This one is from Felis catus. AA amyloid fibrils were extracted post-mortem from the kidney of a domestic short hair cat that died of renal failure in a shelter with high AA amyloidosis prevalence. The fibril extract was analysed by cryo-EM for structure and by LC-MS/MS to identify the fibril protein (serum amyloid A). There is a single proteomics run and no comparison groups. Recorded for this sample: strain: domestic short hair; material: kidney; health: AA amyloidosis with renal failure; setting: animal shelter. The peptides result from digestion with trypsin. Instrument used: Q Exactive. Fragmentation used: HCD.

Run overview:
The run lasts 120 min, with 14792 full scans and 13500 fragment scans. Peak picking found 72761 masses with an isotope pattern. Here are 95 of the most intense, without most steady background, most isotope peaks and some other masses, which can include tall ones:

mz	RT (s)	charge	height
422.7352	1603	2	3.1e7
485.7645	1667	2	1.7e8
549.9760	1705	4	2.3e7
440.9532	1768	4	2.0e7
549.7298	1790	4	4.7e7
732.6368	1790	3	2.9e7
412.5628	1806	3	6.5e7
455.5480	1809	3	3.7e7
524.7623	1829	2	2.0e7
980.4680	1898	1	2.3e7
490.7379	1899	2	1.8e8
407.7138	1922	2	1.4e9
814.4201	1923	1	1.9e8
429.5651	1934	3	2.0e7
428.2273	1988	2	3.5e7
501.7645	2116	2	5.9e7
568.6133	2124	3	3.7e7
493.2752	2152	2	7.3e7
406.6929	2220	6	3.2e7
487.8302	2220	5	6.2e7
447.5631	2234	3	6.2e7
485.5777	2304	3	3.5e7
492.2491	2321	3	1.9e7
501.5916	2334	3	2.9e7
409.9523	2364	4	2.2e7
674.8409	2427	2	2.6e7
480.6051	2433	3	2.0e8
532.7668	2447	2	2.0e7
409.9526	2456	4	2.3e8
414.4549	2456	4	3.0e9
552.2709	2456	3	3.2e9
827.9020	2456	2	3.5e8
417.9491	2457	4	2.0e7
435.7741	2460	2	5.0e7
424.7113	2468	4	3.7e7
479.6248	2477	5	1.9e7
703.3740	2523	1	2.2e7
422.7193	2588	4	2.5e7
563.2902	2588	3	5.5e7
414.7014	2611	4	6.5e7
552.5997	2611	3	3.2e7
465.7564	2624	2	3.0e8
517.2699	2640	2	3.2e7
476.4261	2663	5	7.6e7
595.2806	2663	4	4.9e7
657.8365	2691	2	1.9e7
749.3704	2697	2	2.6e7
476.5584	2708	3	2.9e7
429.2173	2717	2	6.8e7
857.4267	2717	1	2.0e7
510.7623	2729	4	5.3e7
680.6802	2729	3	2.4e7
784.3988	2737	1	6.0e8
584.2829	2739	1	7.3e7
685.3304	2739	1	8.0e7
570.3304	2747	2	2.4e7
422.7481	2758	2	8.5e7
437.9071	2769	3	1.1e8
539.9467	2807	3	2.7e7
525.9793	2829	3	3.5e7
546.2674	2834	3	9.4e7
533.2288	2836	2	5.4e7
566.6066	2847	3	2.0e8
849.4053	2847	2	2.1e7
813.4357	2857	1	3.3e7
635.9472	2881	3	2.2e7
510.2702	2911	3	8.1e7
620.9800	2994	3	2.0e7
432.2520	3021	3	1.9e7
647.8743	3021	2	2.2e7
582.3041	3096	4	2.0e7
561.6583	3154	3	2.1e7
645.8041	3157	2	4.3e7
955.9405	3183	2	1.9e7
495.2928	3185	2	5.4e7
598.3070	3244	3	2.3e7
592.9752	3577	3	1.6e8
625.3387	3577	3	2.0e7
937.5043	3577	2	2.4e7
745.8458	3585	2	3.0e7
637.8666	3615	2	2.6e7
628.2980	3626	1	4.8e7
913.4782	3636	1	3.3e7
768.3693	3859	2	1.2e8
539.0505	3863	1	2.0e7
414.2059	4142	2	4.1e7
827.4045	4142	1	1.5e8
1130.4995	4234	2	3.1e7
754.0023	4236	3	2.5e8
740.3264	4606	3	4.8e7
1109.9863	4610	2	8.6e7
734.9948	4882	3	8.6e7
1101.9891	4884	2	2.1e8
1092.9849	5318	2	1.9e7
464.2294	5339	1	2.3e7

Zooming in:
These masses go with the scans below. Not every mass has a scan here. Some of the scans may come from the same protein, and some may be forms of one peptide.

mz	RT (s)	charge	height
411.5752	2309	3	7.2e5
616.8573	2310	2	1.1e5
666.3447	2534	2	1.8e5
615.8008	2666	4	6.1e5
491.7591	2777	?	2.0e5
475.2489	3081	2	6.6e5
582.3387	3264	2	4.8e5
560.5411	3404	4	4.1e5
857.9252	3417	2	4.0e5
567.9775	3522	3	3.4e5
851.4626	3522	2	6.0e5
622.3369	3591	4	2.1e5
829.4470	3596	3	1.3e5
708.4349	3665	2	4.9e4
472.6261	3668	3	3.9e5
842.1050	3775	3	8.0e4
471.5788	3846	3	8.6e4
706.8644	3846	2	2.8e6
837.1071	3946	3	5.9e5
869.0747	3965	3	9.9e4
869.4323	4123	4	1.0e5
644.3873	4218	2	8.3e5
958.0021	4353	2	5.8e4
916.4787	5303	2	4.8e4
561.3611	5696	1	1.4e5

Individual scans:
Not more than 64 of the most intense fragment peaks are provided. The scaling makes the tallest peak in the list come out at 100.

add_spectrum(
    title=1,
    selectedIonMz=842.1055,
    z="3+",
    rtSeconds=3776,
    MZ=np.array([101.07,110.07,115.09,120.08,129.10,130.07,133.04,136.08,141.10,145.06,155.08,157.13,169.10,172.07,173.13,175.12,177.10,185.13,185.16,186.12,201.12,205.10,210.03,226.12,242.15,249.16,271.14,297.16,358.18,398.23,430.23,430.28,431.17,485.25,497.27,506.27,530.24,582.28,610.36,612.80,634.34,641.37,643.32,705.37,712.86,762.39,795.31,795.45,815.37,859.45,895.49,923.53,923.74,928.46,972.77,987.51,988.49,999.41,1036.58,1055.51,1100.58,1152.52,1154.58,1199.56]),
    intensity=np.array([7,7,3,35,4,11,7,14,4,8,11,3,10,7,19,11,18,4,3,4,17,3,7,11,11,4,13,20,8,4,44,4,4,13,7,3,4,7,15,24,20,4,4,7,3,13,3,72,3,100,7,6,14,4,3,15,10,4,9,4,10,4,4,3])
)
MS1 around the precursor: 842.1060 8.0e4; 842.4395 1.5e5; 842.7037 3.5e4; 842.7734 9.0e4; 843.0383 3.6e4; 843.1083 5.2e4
Candidates, best first:
* LSPAQLGDIC(cam)VGNVLQPGAGAIM(ox)AR | 0.99
Protein: Acetyl-CoA acyltransferase 1 (ACAA1, A0ABI7WP67)
Peak labels:
* 859.45 = y9
* 795.45 = y9-CH4SO
* 430.23 = y9^2
* 297.16 = internal PAQ
* 634.34 = y6
* 173.13 = a2
* 201.12 = b2
* 610.36 = b6
* 987.51 = y10
* 271.14 = internal VGN
* 762.39 = y8
* 226.12 = internal PGA
* 175.12 = y1
* 242.15 = internal GAI
* 1100.58 = y11
* 895.49 = b9
* 705.37 = y7
* 582.28 = internal PAQLGD
* 101.07 = Q immonium
* 133.04 = C(cam) immonium
* 497.27 = b5
* 1154.58 = b11
* 398.23 = y9-CH4SO^2
* 431.17 = internal C(cam)VGN
* 1055.51 = b10
* 506.27 = y4

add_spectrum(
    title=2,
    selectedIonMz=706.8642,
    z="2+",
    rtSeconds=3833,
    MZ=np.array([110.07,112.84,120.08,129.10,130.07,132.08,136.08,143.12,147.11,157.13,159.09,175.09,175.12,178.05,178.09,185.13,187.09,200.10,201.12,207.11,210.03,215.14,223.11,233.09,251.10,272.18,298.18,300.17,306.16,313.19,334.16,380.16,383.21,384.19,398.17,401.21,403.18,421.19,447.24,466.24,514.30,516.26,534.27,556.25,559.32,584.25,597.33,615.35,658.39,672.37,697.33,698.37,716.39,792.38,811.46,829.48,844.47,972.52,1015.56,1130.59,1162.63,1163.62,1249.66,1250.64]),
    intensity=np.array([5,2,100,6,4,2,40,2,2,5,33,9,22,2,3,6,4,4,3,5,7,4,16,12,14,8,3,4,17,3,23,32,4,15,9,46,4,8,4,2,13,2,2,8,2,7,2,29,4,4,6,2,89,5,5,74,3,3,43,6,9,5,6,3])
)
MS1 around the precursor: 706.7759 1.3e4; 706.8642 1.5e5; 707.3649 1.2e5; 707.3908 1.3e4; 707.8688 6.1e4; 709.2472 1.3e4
Candidates, best first:
* YSFWLTTIPER | 0.99
Protein: Collagen IV NC1 domain-containing protein (COL4A2, A0ABI7WGK8)
Peak labels:
* 120.08 = F immonium
* 716.39 = y6
* 829.48 = y7
* 401.21 = y3
* 1015.56 = y8
* 136.08 = Y immonium
* 159.09 = W immonium
* 380.16 = b3-H2O
* 615.35 = y5
* 334.16 = internal FW
* 175.12 = y1
* 306.16 = internal FW-CO
* 223.11 = a2
* 384.19 = y3-NH3
* 251.10 = b2
* 514.30 = y4
* 233.09 = b2-H2O
* 398.17 = b3
* 1162.63 = y9
* 556.25 = a4
* 421.19 = internal SFW
* 272.18 = internal WL-CO
* 584.25 = b4
* 1249.66 = y10
* 697.33 = b5
* 811.46 = y7-H2O
* 215.14 = internal LT
* 383.21 = y3-H2O
* 403.18 = internal SFW-H2O
* 300.17 = internal WL
* 447.24 = internal FWL
* 534.27 = internal SFWL
* 597.33 = y5-H2O

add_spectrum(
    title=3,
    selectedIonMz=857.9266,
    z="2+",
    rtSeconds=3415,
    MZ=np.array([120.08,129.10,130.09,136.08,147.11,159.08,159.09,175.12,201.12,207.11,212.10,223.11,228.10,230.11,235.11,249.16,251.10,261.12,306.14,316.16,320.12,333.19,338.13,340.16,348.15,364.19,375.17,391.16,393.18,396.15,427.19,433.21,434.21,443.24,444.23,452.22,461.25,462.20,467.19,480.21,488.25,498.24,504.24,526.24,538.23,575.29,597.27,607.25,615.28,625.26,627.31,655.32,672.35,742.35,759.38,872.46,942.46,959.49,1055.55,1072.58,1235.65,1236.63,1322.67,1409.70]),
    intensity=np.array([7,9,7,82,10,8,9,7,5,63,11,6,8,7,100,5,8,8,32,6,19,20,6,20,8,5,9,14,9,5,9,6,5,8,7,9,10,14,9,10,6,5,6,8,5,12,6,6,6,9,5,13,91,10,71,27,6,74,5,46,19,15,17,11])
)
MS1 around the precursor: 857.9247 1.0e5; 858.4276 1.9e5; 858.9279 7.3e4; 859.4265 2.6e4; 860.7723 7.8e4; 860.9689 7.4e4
Candidates, best first:
* YAASSYLSLSPNQWK | 0.99
Protein: IgG lambda chain constant region (A0A291NH74)
Peak labels:
* 235.11 = b2
* 672.35 = y5
* 136.08 = Y immonium
* 959.49 = y8
* 759.38 = y6
* 207.11 = a2
* 1072.58 = y9
* 306.14 = b3
* 872.46 = y7
* 340.16 = internal PNQ
* 333.19 = y2
* 320.12 = internal SSY-H2O
* 1235.65 = y10
* 1322.67 = y11
* 462.20 = b5-H2O
* 655.32 = y5-NH3
* 575.29 = y4
* 1409.70 = y12
* 212.10 = internal PN
* 147.11 = y1
* 461.25 = y3
* 480.21 = b5
* 742.35 = y6-NH3
* 375.17 = b4-H2O
* 159.09 = W immonium
* 427.19 = internal SPNQ
* 129.10 = y1-H2O
* 625.26 = b6-H2O
* 393.18 = b4
* 443.24 = y3-H2O
* 251.10 = internal SY
* 159.08 = internal AS
* 526.24 = internal PNQW
* 230.11 = internal AAS
* 444.23 = y3-NH3
* 130.09 = y1-NH3
* 338.13 = internal SSY
* 942.46 = y8-NH3
* 223.11 = internal SY-CO
* 316.16 = y2-NH3
* 364.19 = internal SYL
* 201.12 = internal LS
* 1055.55 = y9-NH3

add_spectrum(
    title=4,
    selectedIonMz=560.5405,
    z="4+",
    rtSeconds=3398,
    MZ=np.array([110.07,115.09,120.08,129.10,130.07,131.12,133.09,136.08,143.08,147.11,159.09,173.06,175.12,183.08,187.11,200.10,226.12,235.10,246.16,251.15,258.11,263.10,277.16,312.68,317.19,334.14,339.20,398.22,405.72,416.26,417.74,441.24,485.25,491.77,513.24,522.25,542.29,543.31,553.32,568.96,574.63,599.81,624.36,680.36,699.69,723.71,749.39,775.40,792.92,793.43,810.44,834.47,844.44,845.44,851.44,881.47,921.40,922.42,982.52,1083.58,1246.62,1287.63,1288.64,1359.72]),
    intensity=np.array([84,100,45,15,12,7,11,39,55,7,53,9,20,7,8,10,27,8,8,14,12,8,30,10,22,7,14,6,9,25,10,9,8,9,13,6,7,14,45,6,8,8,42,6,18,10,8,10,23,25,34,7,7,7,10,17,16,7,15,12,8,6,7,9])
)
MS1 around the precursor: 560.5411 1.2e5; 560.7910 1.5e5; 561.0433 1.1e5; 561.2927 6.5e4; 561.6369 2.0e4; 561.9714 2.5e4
Candidates, best first:
* AADFLHPQLYTTAWAHVAAR | 0.99
Protein: Acyl-coenzyme A oxidase (ACOX2, A0ABI7YSE2)
Peak labels:
* 115.09 = a2
* 110.07 = H immonium
* 143.08 = b2
* 159.09 = W immonium
* 120.08 = F immonium
* 553.32 = y5
* 624.36 = y6
* 136.08 = Y immonium
* 810.44 = y7
* 277.16 = y5^2
* 226.12 = internal PQ
* 793.43 = y14^2+i
* 416.26 = y4
* 792.92 = y14^2
* 317.19 = y3
* 175.12 = y1
* 699.69 = y18^3
* 881.47 = y8
* 982.52 = y9
* 251.15 = internal LH
* 339.20 = internal PQL
* 513.24 = internal DFLH
* 258.11 = b3
* 1083.58 = y10
* 312.68 = y6^2
* 441.24 = y8^2
* 1359.72 = y12
* 405.72 = y7^2
* 491.77 = y9^2
* 263.10 = internal DF
* 574.63 = y15^3
* 246.16 = y2
* 334.14 = internal ADF
* 542.29 = y10^2
* 680.36 = y12^2
* 398.22 = internal FLH

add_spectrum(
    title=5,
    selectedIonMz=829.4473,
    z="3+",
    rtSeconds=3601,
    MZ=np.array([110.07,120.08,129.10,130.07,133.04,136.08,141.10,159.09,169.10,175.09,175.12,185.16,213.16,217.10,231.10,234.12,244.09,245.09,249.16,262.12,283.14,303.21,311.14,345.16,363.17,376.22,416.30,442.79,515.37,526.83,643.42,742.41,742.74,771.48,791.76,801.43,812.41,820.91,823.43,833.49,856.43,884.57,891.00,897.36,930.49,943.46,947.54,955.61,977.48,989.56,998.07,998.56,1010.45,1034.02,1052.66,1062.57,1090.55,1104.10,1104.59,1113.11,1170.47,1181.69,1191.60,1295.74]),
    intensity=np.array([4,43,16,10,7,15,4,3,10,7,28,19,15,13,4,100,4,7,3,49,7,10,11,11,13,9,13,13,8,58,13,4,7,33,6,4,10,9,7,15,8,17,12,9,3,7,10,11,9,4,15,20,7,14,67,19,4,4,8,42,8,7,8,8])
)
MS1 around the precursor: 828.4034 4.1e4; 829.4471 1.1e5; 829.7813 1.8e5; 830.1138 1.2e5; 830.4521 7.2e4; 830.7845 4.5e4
Candidates, best first:
* NFTETLDKLENEPAIQQVLKR | 0.99
Protein: Acyl-coenzyme A oxidase (ACOX2, A0ABI7YSE2)
Peak labels:
* 234.12 = a2
* 1052.66 = y9
* 526.83 = y9^2
* 262.12 = b2
* 120.08 = F immonium
* 1113.11 = y19^2
* 771.48 = y6
* 175.12 = y1
* 998.56 = y17^2+i
* 185.16 = internal VL-CO
* 884.57 = y7
* 213.16 = internal VL
* 998.07 = y17^2
* 833.49 = y14^2
* 416.30 = y3
* 643.42 = y5
* 442.79 = y7^2
* 363.17 = b3
* 891.00 = y15^2
* 955.61 = y8
* 345.16 = b3-H2O
* 947.54 = y16^2
* 169.10 = internal PA
* 303.21 = y2
* 977.48 = b17-H2O^2
* 1191.60 = b10
* 515.37 = y4
* 1104.59 = y19-NH3^2
* 1295.74 = y11
* 245.09 = b2-NH3
* 1181.69 = y10
* 244.09 = internal EN
* 141.10 = internal PA-CO
* 989.56 = y17-NH3^2
* 231.10 = internal TE
* 1104.10 = y19-H2O^2
* 742.41 = y19^3

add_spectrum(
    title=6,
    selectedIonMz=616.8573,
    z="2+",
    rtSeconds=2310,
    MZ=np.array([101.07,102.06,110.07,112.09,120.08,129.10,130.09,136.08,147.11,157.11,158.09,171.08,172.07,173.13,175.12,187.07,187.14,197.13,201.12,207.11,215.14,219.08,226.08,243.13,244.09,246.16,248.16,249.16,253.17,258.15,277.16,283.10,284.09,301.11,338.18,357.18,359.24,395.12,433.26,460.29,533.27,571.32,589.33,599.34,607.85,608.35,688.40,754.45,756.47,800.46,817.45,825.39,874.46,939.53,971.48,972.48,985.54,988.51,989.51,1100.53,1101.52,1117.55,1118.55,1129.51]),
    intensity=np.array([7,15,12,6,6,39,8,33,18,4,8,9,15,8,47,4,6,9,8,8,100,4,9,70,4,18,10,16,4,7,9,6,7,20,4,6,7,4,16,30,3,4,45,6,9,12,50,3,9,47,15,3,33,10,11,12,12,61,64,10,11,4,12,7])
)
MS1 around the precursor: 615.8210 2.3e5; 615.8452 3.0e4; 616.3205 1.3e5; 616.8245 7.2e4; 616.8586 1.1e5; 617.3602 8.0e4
Candidates, best first:
* YLRPLLQSSR | 0.90
Protein: Acyl-coenzyme A oxidase (ACOX2, A0ABI7YSE2)
Peak labels:
* 800.46 = y7
* 175.12 = y1
* 136.08 = Y immonium
* 433.26 = b3
* 249.16 = a2
* 608.35 = prec-NH3^2
* 939.53 = y8-NH3
* 607.85 = prec-H2O^2
* 277.16 = b2
* 158.09 = y1-NH3
* 101.07 = Q immonium
* 112.09 = R-NH3 immonium
* 157.11 = y1-H2O
Likely also present: LENGEVETIAR/2 at m/z 615.82, with b2 243.13, y2 246.16, b3 357.18, y3 359.24, y4 460.29, y5 589.33, y6 688.40, y7 817.45, y8 874.46, y9 988.51, y10 1117.55

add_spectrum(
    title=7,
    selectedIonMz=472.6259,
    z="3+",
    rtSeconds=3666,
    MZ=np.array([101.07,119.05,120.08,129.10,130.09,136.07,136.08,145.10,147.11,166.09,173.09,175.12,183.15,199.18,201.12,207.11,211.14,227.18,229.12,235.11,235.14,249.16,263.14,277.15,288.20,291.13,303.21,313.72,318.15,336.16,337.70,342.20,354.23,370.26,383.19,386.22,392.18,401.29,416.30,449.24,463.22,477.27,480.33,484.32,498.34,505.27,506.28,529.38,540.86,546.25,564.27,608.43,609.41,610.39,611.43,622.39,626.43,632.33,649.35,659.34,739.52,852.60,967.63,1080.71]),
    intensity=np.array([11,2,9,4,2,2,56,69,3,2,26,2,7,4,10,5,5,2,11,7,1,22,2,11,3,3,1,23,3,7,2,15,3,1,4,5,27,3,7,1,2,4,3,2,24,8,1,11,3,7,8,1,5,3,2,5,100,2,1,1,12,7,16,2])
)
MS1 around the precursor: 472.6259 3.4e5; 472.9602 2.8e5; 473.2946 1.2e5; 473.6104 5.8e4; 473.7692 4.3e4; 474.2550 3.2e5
Candidates, best first:
* TAYLDLLPLIRK | 0.99
Protein: Acyl-coenzyme A oxidase (ACOX2, A0ABI7YSE2)
Peak labels:
* 626.43 = y5
* 145.10 = a2
* 136.08 = Y immonium
* 392.18 = internal YLD
* 173.09 = b2
* 313.72 = y5^2
* 249.16 = internal YL-CO
* 967.63 = y8
* 342.20 = internal LDL
* 739.52 = y6
* 229.12 = internal LD
* 277.15 = internal YL
* 529.38 = y4
* 201.12 = internal LD-CO
* 505.27 = internal YLDL
* 564.27 = b5
* 336.16 = b3
* 852.60 = y7
* 416.30 = y3
* 183.15 = internal LP-CO
* 546.25 = b5-H2O
* 235.11 = internal AY
* 609.41 = y5-NH3
* 207.11 = internal AY-CO
* 622.39 = y10^2
* 211.14 = internal LP
* 129.10 = y1-H2O
* 199.18 = internal LL-CO
* 540.86 = y9^2
* 318.15 = b3-H2O
* 480.33 = internal PLIR
* 147.11 = y1
* 1080.71 = y9
* 227.18 = internal LL
* 484.32 = y8^2
* 463.22 = internal AYLD
* 130.09 = y1-NH3
* 303.21 = y2
* 370.26 = y6^2
* 659.34 = b6-H2O
* 449.24 = b4

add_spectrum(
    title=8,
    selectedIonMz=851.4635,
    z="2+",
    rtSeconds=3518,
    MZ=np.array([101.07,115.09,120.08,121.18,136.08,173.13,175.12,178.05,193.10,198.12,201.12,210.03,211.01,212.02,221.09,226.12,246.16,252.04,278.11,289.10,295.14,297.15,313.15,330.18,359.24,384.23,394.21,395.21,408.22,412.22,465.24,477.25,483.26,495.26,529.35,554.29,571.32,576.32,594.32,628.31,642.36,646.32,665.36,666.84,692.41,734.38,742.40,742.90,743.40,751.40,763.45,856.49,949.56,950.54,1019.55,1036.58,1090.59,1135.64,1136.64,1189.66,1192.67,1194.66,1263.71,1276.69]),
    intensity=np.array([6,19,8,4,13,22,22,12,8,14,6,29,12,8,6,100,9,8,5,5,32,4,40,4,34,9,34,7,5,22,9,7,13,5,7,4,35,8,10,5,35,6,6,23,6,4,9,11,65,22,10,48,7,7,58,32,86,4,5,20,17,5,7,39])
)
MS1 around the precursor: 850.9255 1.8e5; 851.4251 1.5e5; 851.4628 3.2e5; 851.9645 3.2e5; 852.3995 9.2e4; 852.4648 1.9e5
Candidates, best first:
* SLPQSVAYLTAPDLAR | 0.99
Protein: Acyl-coenzyme A oxidase (ACOX2, A0ABI7YSE2)
Peak labels:
* 226.12 = internal PQ
* 1090.59 = y10
* 743.40 = y7
* 1019.55 = y9
* 856.49 = y8
* 313.15 = internal PQS
* 1276.69 = y12
* 571.32 = y5
* 642.36 = y6
* 359.24 = y3
* 295.14 = internal PQS-H2O
* 412.22 = internal PQSV
* 173.13 = a2
* 751.40 = y14^2
* 175.12 = y1
* 1189.66 = y11
* 198.12 = internal PQ-CO
* 483.26 = internal PQSVA
* 136.08 = Y immonium
* 742.90 = y14-NH3^2
* 594.32 = b6-H2O
* 742.40 = y14-H2O^2
* 246.16 = y2
* 201.12 = b2
* 101.07 = Q immonium
* 646.32 = internal PQSVAY
* 665.36 = b7-H2O
* 495.26 = b5-H2O
* 408.22 = b4-H2O
* 554.29 = y5-NH3

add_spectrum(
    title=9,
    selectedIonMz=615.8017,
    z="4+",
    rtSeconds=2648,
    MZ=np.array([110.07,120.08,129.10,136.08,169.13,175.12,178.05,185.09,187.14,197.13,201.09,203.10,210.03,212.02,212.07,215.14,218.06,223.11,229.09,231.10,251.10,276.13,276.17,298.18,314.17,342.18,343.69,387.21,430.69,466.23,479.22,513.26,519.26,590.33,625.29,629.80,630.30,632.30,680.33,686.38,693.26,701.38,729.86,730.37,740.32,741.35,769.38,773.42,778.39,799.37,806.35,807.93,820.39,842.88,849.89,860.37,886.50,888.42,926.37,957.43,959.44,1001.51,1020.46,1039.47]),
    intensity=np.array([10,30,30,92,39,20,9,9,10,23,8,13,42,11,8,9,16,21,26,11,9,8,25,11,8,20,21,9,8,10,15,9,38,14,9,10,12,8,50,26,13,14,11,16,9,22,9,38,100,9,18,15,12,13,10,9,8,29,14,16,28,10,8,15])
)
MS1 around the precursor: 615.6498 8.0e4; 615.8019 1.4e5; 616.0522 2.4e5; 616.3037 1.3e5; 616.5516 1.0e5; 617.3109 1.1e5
Candidates, best first:
* GC(cam)FQAEIVPVTTTVHDDKGTER | 0.99
Protein: Acetyl-CoA acyltransferase 1 (ACAA1, A0ABI7WP67)
Peak labels:
* 778.39 = y14^2
* 680.33 = y12^2
* 519.26 = y14^3
* 120.08 = F immonium
* 223.11 = y4-NH3^2
* 175.12 = y1
* 806.35 = b7
* 730.37 = y13^2+i
* 957.43 = y8
* 218.06 = b2
* 479.22 = y8^2
* 1039.47 = y9-NH3
* 590.33 = y5
* 820.39 = y7
* 729.86 = y13^2
* 298.18 = internal PVT
* 110.07 = H immonium
* 769.38 = y14-H2O^2
* 314.17 = internal AEI
Likely also present: NNLFTSSAGYR/2 at m/z 615.30, with b2 229.09, b3 342.18, y7 741.35, y8 888.42, y9 1001.51

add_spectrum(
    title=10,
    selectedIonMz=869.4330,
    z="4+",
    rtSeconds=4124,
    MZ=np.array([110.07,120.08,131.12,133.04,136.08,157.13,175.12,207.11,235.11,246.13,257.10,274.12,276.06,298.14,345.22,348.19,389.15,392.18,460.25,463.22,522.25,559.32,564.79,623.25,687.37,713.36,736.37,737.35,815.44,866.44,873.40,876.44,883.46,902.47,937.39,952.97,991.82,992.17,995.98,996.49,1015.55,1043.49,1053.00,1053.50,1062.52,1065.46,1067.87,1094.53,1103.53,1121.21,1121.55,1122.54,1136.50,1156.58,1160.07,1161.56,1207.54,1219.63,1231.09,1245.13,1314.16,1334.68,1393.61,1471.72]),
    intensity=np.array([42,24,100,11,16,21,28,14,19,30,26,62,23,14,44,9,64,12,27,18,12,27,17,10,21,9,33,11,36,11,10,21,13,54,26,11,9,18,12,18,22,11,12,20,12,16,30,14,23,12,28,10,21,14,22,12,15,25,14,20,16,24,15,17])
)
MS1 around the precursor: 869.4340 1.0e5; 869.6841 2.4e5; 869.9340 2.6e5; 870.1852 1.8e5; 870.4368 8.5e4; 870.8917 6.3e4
Candidates, best first:
* LC(cam)DLYALHGILTNSGDFLHDGFLSGAQVDAVR | 0.99
Protein: Acyl-coenzyme A oxidase (ACOX2, A0ABI7YSE2)
Peak labels:
* 389.15 = b3
* 274.12 = b2
* 902.47 = y9
* 345.22 = y3
* 110.07 = H immonium
* 815.44 = y8
* 736.37 = y14^2
* 246.13 = a2
* 1121.55 = y31^3+i
* 175.12 = y1
* 460.25 = y4
* 559.32 = y5
* 1219.63 = y12
* 120.08 = F immonium
* 1334.68 = y13
* 1103.53 = y21^2
* 276.06 = internal C(cam)D
* 1015.55 = y10
* 1160.07 = y22^2
* 687.37 = y6
* 1245.13 = y24^2
* 1053.50 = y20^2+i
* 235.11 = internal YA
* 463.22 = internal DLYA
* 1471.72 = y14
* 136.08 = Y immonium
* 1156.58 = b10
* 1094.53 = y21-H2O^2
* 207.11 = internal YA-CO
* 1121.21 = y31^3
* 522.25 = b9^2
* 1053.00 = y20^2
* 995.98 = y19^2
* 1062.52 = b19-NH3^2
* 392.18 = internal DLY
* 133.04 = C(cam) immonium
* 866.44 = y16^2
* 1043.49 = b9
* 991.82 = y28^3
* 348.19 = internal LYA

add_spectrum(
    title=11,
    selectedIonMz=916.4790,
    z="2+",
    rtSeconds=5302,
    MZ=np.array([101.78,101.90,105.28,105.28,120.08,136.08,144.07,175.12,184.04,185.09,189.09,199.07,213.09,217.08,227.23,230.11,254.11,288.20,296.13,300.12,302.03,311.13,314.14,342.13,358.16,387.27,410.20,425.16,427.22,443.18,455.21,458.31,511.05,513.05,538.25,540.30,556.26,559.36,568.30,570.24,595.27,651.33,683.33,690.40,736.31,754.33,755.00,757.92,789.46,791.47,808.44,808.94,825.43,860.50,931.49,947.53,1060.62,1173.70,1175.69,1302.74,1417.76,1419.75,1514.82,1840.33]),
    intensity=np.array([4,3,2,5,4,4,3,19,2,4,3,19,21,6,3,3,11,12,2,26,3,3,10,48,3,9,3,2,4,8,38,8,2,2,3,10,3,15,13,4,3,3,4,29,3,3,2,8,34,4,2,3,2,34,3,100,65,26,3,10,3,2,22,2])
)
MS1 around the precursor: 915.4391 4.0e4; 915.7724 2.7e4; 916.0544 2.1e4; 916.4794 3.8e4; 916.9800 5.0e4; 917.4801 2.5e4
Candidates, best first:
* DTTPDELLSAVMTAVLR | 0.99
Protein: Acetyl-CoA acyltransferase 1 (ACAA1, A0ABI7WP67)
Peak labels:
* 947.53 = y9
* 1060.62 = y10
* 342.13 = internal PDE
* 455.21 = internal PDEL
* 860.50 = y8
* 789.46 = y7
* 690.40 = y6
* 300.12 = b3-H2O
* 1173.70 = y11
* 1514.82 = y14
* 213.09 = internal PD
* 199.07 = b2-H2O
* 175.12 = y1
* 559.36 = y5
* 568.30 = internal PDELL
* 288.20 = y2
* 314.14 = internal TPD
* 1302.74 = y12
* 387.27 = y3
* 757.92 = y14^2
* 458.31 = y4
* 443.18 = internal TPDE
* 217.08 = b2
* 185.09 = internal PD-CO
* 189.09 = a2
* 754.33 = b7-H2O
* 808.94 = y15^2+i
* 358.16 = internal DEL
* 1417.76 = y13
* 296.13 = internal TPD-H2O
* 808.44 = y15^2

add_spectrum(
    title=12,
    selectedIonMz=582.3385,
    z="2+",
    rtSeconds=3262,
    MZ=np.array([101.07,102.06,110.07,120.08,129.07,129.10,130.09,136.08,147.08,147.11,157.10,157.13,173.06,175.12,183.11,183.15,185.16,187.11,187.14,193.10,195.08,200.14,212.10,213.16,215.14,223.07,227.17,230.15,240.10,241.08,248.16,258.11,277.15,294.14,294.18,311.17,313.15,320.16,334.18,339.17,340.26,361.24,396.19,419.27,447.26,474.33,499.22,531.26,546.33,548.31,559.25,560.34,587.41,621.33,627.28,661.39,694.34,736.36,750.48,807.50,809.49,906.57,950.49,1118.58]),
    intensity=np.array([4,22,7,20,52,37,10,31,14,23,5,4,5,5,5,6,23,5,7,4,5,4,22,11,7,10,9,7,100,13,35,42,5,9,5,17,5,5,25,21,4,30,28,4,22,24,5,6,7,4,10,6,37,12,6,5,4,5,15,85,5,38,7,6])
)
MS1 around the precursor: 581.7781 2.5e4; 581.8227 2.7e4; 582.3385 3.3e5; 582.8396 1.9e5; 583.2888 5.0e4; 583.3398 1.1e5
Candidates, best first:
* EQVGYLLLTK | 0.99
Protein: Alpha-1-acid glycoprotein (ORM1, A0ABI7WZE4)
Peak labels:
* 240.10 = b2-H2O
* 807.50 = y7
* 258.11 = b2
* 906.57 = y8
* 587.41 = y5
* 129.10 = y1-H2O
* 248.16 = y2
* 136.08 = Y immonium
* 361.24 = y3
* 396.19 = b4-H2O
* 334.18 = internal GYL
* 474.33 = y4
* 147.11 = y1
* 447.26 = internal GYLL
* 102.06 = a1
* 339.17 = b3-H2O
* 750.48 = y6
* 241.08 = b2-NH3
* 130.09 = y1-NH3
* 559.25 = b5-H2O
* 227.17 = internal LL
* 230.15 = y2-H2O
* 215.14 = internal LT
* 187.14 = internal LT-CO
* 157.10 = internal VG
* 277.15 = internal YL
* 320.16 = internal VGY
* 101.07 = Q immonium
* 340.26 = internal LLL

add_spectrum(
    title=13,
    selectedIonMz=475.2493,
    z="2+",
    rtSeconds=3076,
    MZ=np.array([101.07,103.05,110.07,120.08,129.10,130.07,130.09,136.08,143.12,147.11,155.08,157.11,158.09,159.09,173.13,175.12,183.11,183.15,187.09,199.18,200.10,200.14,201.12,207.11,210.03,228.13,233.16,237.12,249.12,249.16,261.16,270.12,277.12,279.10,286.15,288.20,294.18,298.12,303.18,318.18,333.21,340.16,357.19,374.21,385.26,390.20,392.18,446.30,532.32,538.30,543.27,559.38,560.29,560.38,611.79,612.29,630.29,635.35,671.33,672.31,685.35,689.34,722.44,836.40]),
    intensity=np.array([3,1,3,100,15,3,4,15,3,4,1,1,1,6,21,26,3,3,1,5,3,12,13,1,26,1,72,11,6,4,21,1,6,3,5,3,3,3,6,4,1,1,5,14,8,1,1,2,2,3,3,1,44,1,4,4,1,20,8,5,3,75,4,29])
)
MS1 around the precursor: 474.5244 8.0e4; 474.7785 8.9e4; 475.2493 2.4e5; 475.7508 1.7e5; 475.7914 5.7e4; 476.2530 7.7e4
Candidates, best first:
* LFEWAQR | 0.99
Protein: Acyl-coenzyme A oxidase (ACOX2, A0ABI7YSE2)
Peak labels:
* 120.08 = F immonium
* 689.34 = y5
* 233.16 = a2
* 560.29 = y4
* 836.40 = y6
* 175.12 = y1
* 261.16 = b2
* 374.21 = y3
* 671.33 = y5-H2O
* 159.09 = W immonium
* 277.12 = internal FE
* 303.18 = y2
* 249.12 = internal FE-CO
* 286.15 = y2-NH3
* 672.31 = y5-NH3
* 357.19 = y3-NH3
* 200.10 = internal AQ
* 101.07 = Q immonium
* 543.27 = y4-NH3
* 158.09 = y1-NH3
* 390.20 = b3
* 157.11 = y1-H2O

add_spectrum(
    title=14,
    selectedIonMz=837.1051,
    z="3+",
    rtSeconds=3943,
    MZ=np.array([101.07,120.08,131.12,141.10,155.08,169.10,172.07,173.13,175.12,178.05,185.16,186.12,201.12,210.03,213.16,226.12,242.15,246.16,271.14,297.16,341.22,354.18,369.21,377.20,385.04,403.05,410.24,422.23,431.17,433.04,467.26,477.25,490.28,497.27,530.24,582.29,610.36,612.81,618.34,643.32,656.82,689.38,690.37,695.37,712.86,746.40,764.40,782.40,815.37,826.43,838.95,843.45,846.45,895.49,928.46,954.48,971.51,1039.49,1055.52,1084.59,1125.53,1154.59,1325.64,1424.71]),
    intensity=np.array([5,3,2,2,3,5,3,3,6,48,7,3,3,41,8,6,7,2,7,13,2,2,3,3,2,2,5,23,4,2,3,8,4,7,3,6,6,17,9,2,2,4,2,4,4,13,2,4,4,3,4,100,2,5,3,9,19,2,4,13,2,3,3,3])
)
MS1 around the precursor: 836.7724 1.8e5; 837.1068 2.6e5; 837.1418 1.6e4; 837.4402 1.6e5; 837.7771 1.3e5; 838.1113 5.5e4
Candidates, best first:
* LSPAQLGDIC(cam)VGNVLQPGAGAIMAR at M+1 | 0.98
Protein: Acetyl-CoA acyltransferase 1 (ACAA1, A0ABI7WP67)
Peak labels:
* 843.45 = y9
* 422.23 = y9^2
* 971.51 = y10
* 1084.59 = y11
* 746.40 = y8
* 297.16 = internal PAQ
* 954.48 = y10-NH3
* 618.34 = y6
* 213.16 = internal VL
* 242.15 = internal QL
* 271.14 = internal VGN
* 185.16 = internal VL-CO
* 497.27 = b5
* 610.36 = b6
* 582.29 = internal PAQLGD
* 175.12 = y1
* 226.12 = internal QP
* 895.49 = b9
* 101.07 = Q immonium
* 410.24 = internal PAQL
* 169.10 = internal PA
* 490.28 = y4
* 782.40 = b8
* 689.38 = y7
* 1055.52 = b10
* 431.17 = internal C(cam)VGN
* 1325.64 = b13
* 155.08 = internal PG
* 172.07 = internal GN
* 201.12 = b2
* 1154.59 = b11
* 369.21 = b4
* 377.20 = y3
* 826.43 = y9-NH3
* 1424.71 = b14
* 173.13 = a2
* 467.26 = internal PAQLG
* 764.40 = b8-H2O
* 246.16 = y2
* 141.10 = internal PA-CO
* 354.18 = internal QPGA
* 341.22 = a4

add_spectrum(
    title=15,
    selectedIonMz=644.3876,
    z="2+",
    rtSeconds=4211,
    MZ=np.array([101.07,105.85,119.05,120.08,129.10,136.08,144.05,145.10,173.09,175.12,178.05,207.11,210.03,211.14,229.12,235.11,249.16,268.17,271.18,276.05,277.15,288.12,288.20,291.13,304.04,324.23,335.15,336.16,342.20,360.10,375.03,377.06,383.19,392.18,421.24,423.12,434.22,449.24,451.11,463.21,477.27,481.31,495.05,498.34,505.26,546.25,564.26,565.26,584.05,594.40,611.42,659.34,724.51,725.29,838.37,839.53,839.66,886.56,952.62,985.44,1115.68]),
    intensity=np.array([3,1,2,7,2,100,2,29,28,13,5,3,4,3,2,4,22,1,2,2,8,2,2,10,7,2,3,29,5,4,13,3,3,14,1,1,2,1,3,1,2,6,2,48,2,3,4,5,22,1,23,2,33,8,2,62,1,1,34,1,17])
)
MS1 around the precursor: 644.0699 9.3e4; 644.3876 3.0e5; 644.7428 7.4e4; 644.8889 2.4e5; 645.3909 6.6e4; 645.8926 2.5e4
Compared with scan 7, this peptide measures about 128.10 Da lighter. The peaks in common include that scan's b2, b3, b4 and b5. Moved by the same mass: that scan's y2 to 175.12 (y1 here), y3 to 288.20 (y2 here), y5 to 498.34 (y4 here), y6 to 611.42 (y5 here), y7 to 724.51 (y6 here).
Candidates, best first:
* TAYLDLLPLIR | 0.99
Protein: Acyl-coenzyme A oxidase (ACOX2, A0ABI7YSE2)
Peak labels:
* 136.08 = Y immonium
* 839.53 = y7
* 498.34 = y4
* 952.62 = y8
* 724.51 = y6
* 336.16 = b3
* 145.10 = a2
* 173.09 = b2
* 611.42 = y5
* 249.16 = internal YL-CO
* 1115.68 = y9
* 392.18 = internal YLD
* 175.12 = y1
* 277.15 = internal YL
* 481.31 = y4-NH3
* 342.20 = internal LDL
* 235.11 = internal AY
* 564.26 = b5
* 546.25 = b5-H2O
* 207.11 = internal AY-CO
* 211.14 = internal LP
* 505.26 = internal YLDL
* 659.34 = b6-H2O
* 324.23 = internal LLP
* 229.12 = internal LD
* 271.18 = y2-NH3
* 288.20 = y2
* 449.24 = b4
* 421.24 = a4
* 594.40 = y5-NH3

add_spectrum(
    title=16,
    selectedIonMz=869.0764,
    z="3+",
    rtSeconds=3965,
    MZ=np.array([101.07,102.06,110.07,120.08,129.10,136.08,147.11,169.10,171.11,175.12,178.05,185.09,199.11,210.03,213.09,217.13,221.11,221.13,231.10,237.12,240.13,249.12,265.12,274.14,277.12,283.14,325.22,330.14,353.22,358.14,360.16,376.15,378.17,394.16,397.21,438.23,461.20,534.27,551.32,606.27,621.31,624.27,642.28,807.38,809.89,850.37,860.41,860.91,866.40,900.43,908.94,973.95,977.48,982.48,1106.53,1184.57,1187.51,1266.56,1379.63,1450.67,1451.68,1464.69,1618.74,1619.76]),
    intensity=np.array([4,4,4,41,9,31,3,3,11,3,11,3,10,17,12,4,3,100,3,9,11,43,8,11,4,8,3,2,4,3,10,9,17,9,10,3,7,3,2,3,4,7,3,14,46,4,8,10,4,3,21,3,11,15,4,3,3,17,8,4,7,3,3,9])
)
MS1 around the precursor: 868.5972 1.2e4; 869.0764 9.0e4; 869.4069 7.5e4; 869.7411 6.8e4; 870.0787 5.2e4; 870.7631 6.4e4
Candidates, best first:
* TFETYFPTPAALC(cam)EGIWSHSYK | 0.99
Protein: Folate receptor-like domain-containing protein (FOLR1, A0ABI8A8Z9)
Peak labels:
* 221.13 = a2
* 809.89 = y14^2
* 249.12 = b2
* 120.08 = F immonium
* 136.08 = Y immonium
* 908.94 = y16^2
* 1266.56 = y10
* 378.17 = b3
* 982.48 = y17^2
* 807.38 = y6
* 213.09 = internal ET-H2O
* 171.11 = internal GI
* 240.13 = internal PAA
* 977.48 = y8
* 860.91 = y15^2+i
* 397.21 = y3
* 360.16 = b3-H2O
* 199.11 = y3^2
* 376.15 = internal ETY-H2O
* 394.16 = internal ETY
* 237.12 = internal TY-CO
* 129.10 = y1-H2O
* 1379.63 = y11
* 860.41 = y15^2
* 265.12 = internal TY
* 624.27 = b5-H2O
* 461.20 = b4-H2O
* 621.31 = y5
* 353.22 = internal PAAL
* 1450.67 = y12
* 1106.53 = y9
* 110.07 = H immonium
* 102.06 = E immonium
* 277.12 = internal FE
* 1618.74 = y14
* 169.10 = internal PA
* 231.10 = internal ET
* 642.28 = b5
* 147.11 = y1
* 973.95 = y17-NH3^2
* 900.43 = y16-NH3^2
* 534.27 = y4
* 438.23 = internal PTPAA
* 551.32 = internal PTPAAL

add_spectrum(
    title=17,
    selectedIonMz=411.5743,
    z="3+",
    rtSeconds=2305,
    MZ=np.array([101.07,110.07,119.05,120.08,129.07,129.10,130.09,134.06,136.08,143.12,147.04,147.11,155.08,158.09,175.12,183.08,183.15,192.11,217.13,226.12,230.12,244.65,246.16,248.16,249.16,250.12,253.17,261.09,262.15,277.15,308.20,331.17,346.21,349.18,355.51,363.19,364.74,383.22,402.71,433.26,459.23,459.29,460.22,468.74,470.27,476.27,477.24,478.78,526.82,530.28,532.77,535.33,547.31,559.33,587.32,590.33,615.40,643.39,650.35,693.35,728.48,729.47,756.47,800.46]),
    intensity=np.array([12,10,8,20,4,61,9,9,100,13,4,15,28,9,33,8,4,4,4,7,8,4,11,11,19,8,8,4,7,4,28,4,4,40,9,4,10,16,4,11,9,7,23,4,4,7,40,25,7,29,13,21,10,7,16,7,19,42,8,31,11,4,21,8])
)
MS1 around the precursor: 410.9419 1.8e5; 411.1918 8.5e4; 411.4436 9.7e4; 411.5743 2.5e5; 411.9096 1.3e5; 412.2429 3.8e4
Same neutral mass as scan 6, at another charge and at about the same time. Recurring here: that scan's b2, b3, y1 and y7.
Candidates, best first:
* YLRPLLQSSR | 0.99
Protein: Acyl-coenzyme A oxidase (ACOX2, A0ABI7YSE2)
Peak labels:
* 136.08 = Y immonium
* 643.39 = b5
* 477.24 = y4
* 349.18 = y3
* 175.12 = y1
* 478.78 = y8^2
* 460.22 = y4-NH3
* 535.33 = y9^2
* 756.47 = b6
* 615.40 = a5
* 249.16 = a2
* 101.07 = Q immonium
* 433.26 = b3
* 728.48 = a6
* 459.23 = y4-H2O
* 158.09 = y1-NH3
* 800.46 = y7
* 230.12 = y4-H2O^2
* 590.33 = y5
* 262.15 = y2
* 526.82 = y9-NH3^2
* 470.27 = y8-NH3^2
* 331.17 = y3-H2O
* 217.13 = b3^2
* 277.15 = b2

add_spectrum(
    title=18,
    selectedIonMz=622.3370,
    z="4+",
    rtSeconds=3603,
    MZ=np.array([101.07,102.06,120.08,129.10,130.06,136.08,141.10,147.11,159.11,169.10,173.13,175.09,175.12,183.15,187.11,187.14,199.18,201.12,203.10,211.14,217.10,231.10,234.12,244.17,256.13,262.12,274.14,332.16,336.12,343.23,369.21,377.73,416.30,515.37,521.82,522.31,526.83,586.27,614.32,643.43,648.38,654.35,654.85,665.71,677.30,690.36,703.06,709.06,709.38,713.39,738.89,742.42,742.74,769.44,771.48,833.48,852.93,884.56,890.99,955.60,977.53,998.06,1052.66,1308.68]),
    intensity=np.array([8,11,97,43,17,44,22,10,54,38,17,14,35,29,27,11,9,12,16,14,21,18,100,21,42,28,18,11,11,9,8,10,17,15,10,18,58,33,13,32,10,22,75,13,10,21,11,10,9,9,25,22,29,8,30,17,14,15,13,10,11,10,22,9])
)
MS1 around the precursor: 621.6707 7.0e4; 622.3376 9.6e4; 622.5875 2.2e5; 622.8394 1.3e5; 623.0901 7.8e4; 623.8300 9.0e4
Same neutral mass as scan 5, in a different charge state and at about the same time. The peaks in common include scan 5's y6, y7, y8, y9, y9^2, y14^2, y15^2 and y17^2.
Candidates, best first:
* NFTETLDKLENEPAIQQVLKR | 0.99
Protein: Acyl-coenzyme A oxidase (ACOX2, A0ABI7YSE2)
Peak labels:
* 234.12 = a2
* 120.08 = F immonium
* 526.83 = y9^2
* 175.12 = y1
* 643.43 = y5
* 771.48 = y6
* 262.12 = b2
* 1052.66 = y9
* 416.30 = y3
* 833.48 = y14^2
* 515.37 = y4
* 884.56 = y7
* 665.71 = y17^3
* 890.99 = y15^2
* 102.06 = E immonium
* 648.38 = y11^2
* 955.60 = y8
* 377.73 = y6-NH3^2
* 998.06 = y17^2
* 101.07 = Q immonium
* 769.44 = y13^2

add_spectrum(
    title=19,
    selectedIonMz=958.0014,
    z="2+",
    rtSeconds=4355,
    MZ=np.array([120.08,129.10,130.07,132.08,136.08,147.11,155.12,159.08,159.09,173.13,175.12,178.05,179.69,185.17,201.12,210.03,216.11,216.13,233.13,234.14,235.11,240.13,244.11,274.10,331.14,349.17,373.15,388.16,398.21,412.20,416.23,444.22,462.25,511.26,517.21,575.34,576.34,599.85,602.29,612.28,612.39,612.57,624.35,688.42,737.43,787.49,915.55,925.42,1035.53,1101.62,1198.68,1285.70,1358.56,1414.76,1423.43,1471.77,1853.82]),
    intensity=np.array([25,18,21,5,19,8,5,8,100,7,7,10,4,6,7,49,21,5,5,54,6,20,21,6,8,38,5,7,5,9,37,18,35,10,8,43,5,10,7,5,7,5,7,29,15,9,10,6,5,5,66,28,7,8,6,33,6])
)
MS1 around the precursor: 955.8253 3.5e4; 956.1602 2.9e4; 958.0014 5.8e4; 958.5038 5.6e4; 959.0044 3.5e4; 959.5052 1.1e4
Candidates, best first:
* LSGWGESPWQVILLDSK | 0.99
Protein: Vitamin K-dependent protein C (PROC, A0ABI7YVW3)
Peak labels:
* 159.09 = W immonium
* 1198.68 = y10
* 234.14 = y2
* 575.34 = y5
* 349.17 = y3
* 416.23 = a4
* 462.25 = y4
* 1471.77 = y13
* 688.42 = y6
* 1285.70 = y11
* 244.11 = internal GW
* 216.11 = internal GW-CO
* 240.13 = b3-H2O
* 129.10 = y1-H2O
* 444.22 = b4
* 737.43 = internal PWQVIL
* 599.85 = y10^2
* 915.55 = y8
* 511.26 = internal PWQV
* 787.49 = y7
* 412.20 = internal PWQ
* 1414.76 = y12
* 331.14 = internal SGW
* 147.11 = y1
* 388.16 = internal SGWG
* 201.12 = b2
* 173.13 = a2
* 274.10 = internal GES
* 216.13 = y2-H2O
* 1101.62 = y9
* 612.28 = b6-H2O

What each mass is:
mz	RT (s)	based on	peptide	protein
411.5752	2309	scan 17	YLRPLLQSSR	ACOX2
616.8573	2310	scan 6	YLRPLLQSSR	ACOX2
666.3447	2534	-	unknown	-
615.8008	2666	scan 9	GC(cam)FQAEIVPVTTTVHDDKGTER	ACAA1
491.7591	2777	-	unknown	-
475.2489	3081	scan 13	LFEWAQR	ACOX2
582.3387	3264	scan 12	EQVGYLLLTK	ORM1
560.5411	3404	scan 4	AADFLHPQLYTTAWAHVAAR	ACOX2
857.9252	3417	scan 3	YAASSYLSLSPNQWK	IgG lambda chain constant region (A0A291NH74)
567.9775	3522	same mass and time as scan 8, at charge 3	SLPQSVAYLTAPDLAR	ACOX2
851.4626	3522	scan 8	SLPQSVAYLTAPDLAR	ACOX2
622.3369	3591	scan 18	NFTETLDKLENEPAIQQVLKR	ACOX2
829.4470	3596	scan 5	NFTETLDKLENEPAIQQVLKR	ACOX2
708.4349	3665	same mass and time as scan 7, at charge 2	TAYLDLLPLIRK	ACOX2
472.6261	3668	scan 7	TAYLDLLPLIRK	ACOX2
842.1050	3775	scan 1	LSPAQLGDIC(cam)VGNVLQPGAGAIM(ox)AR	ACAA1
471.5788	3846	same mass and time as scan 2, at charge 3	YSFWLTTIPER	COL4A2
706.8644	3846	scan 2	YSFWLTTIPER	COL4A2
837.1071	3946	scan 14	LSPAQLGDIC(cam)VGNVLQPGAGAIMAR at M+1	ACAA1
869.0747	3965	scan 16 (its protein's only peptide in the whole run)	TFETYFPTPAALC(cam)EGIWSHSYK	FOLR1 (rests on one peptide)
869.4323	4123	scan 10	LC(cam)DLYALHGILTNSGDFLHDGFLSGAQVDAVR	ACOX2
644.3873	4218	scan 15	TAYLDLLPLIR	ACOX2
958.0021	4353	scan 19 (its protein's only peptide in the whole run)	LSGWGESPWQVILLDSK	PROC (rests on one peptide)
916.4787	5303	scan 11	DTTPDELLSAVMTAVLR	ACAA1
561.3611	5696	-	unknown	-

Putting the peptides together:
- Scans 1, 9, 11 and 14: 3 peptides of Acetyl-CoA acyltransferase 1 (ACAA1, A0ABI7WP67). These scans cover residues 60-76, 80-104 and 219-240 of its 426 residues.
- Scans 4, 5, 6, 7, 8, 10, 13, 15, 17 and 18: 8 peptides of Acyl-coenzyme A oxidase (ACOX2, A0ABI7YSE2). These scans cover residues 469-484, 490-509, 554-618, 649-655 and 669-678 of its 681 residues.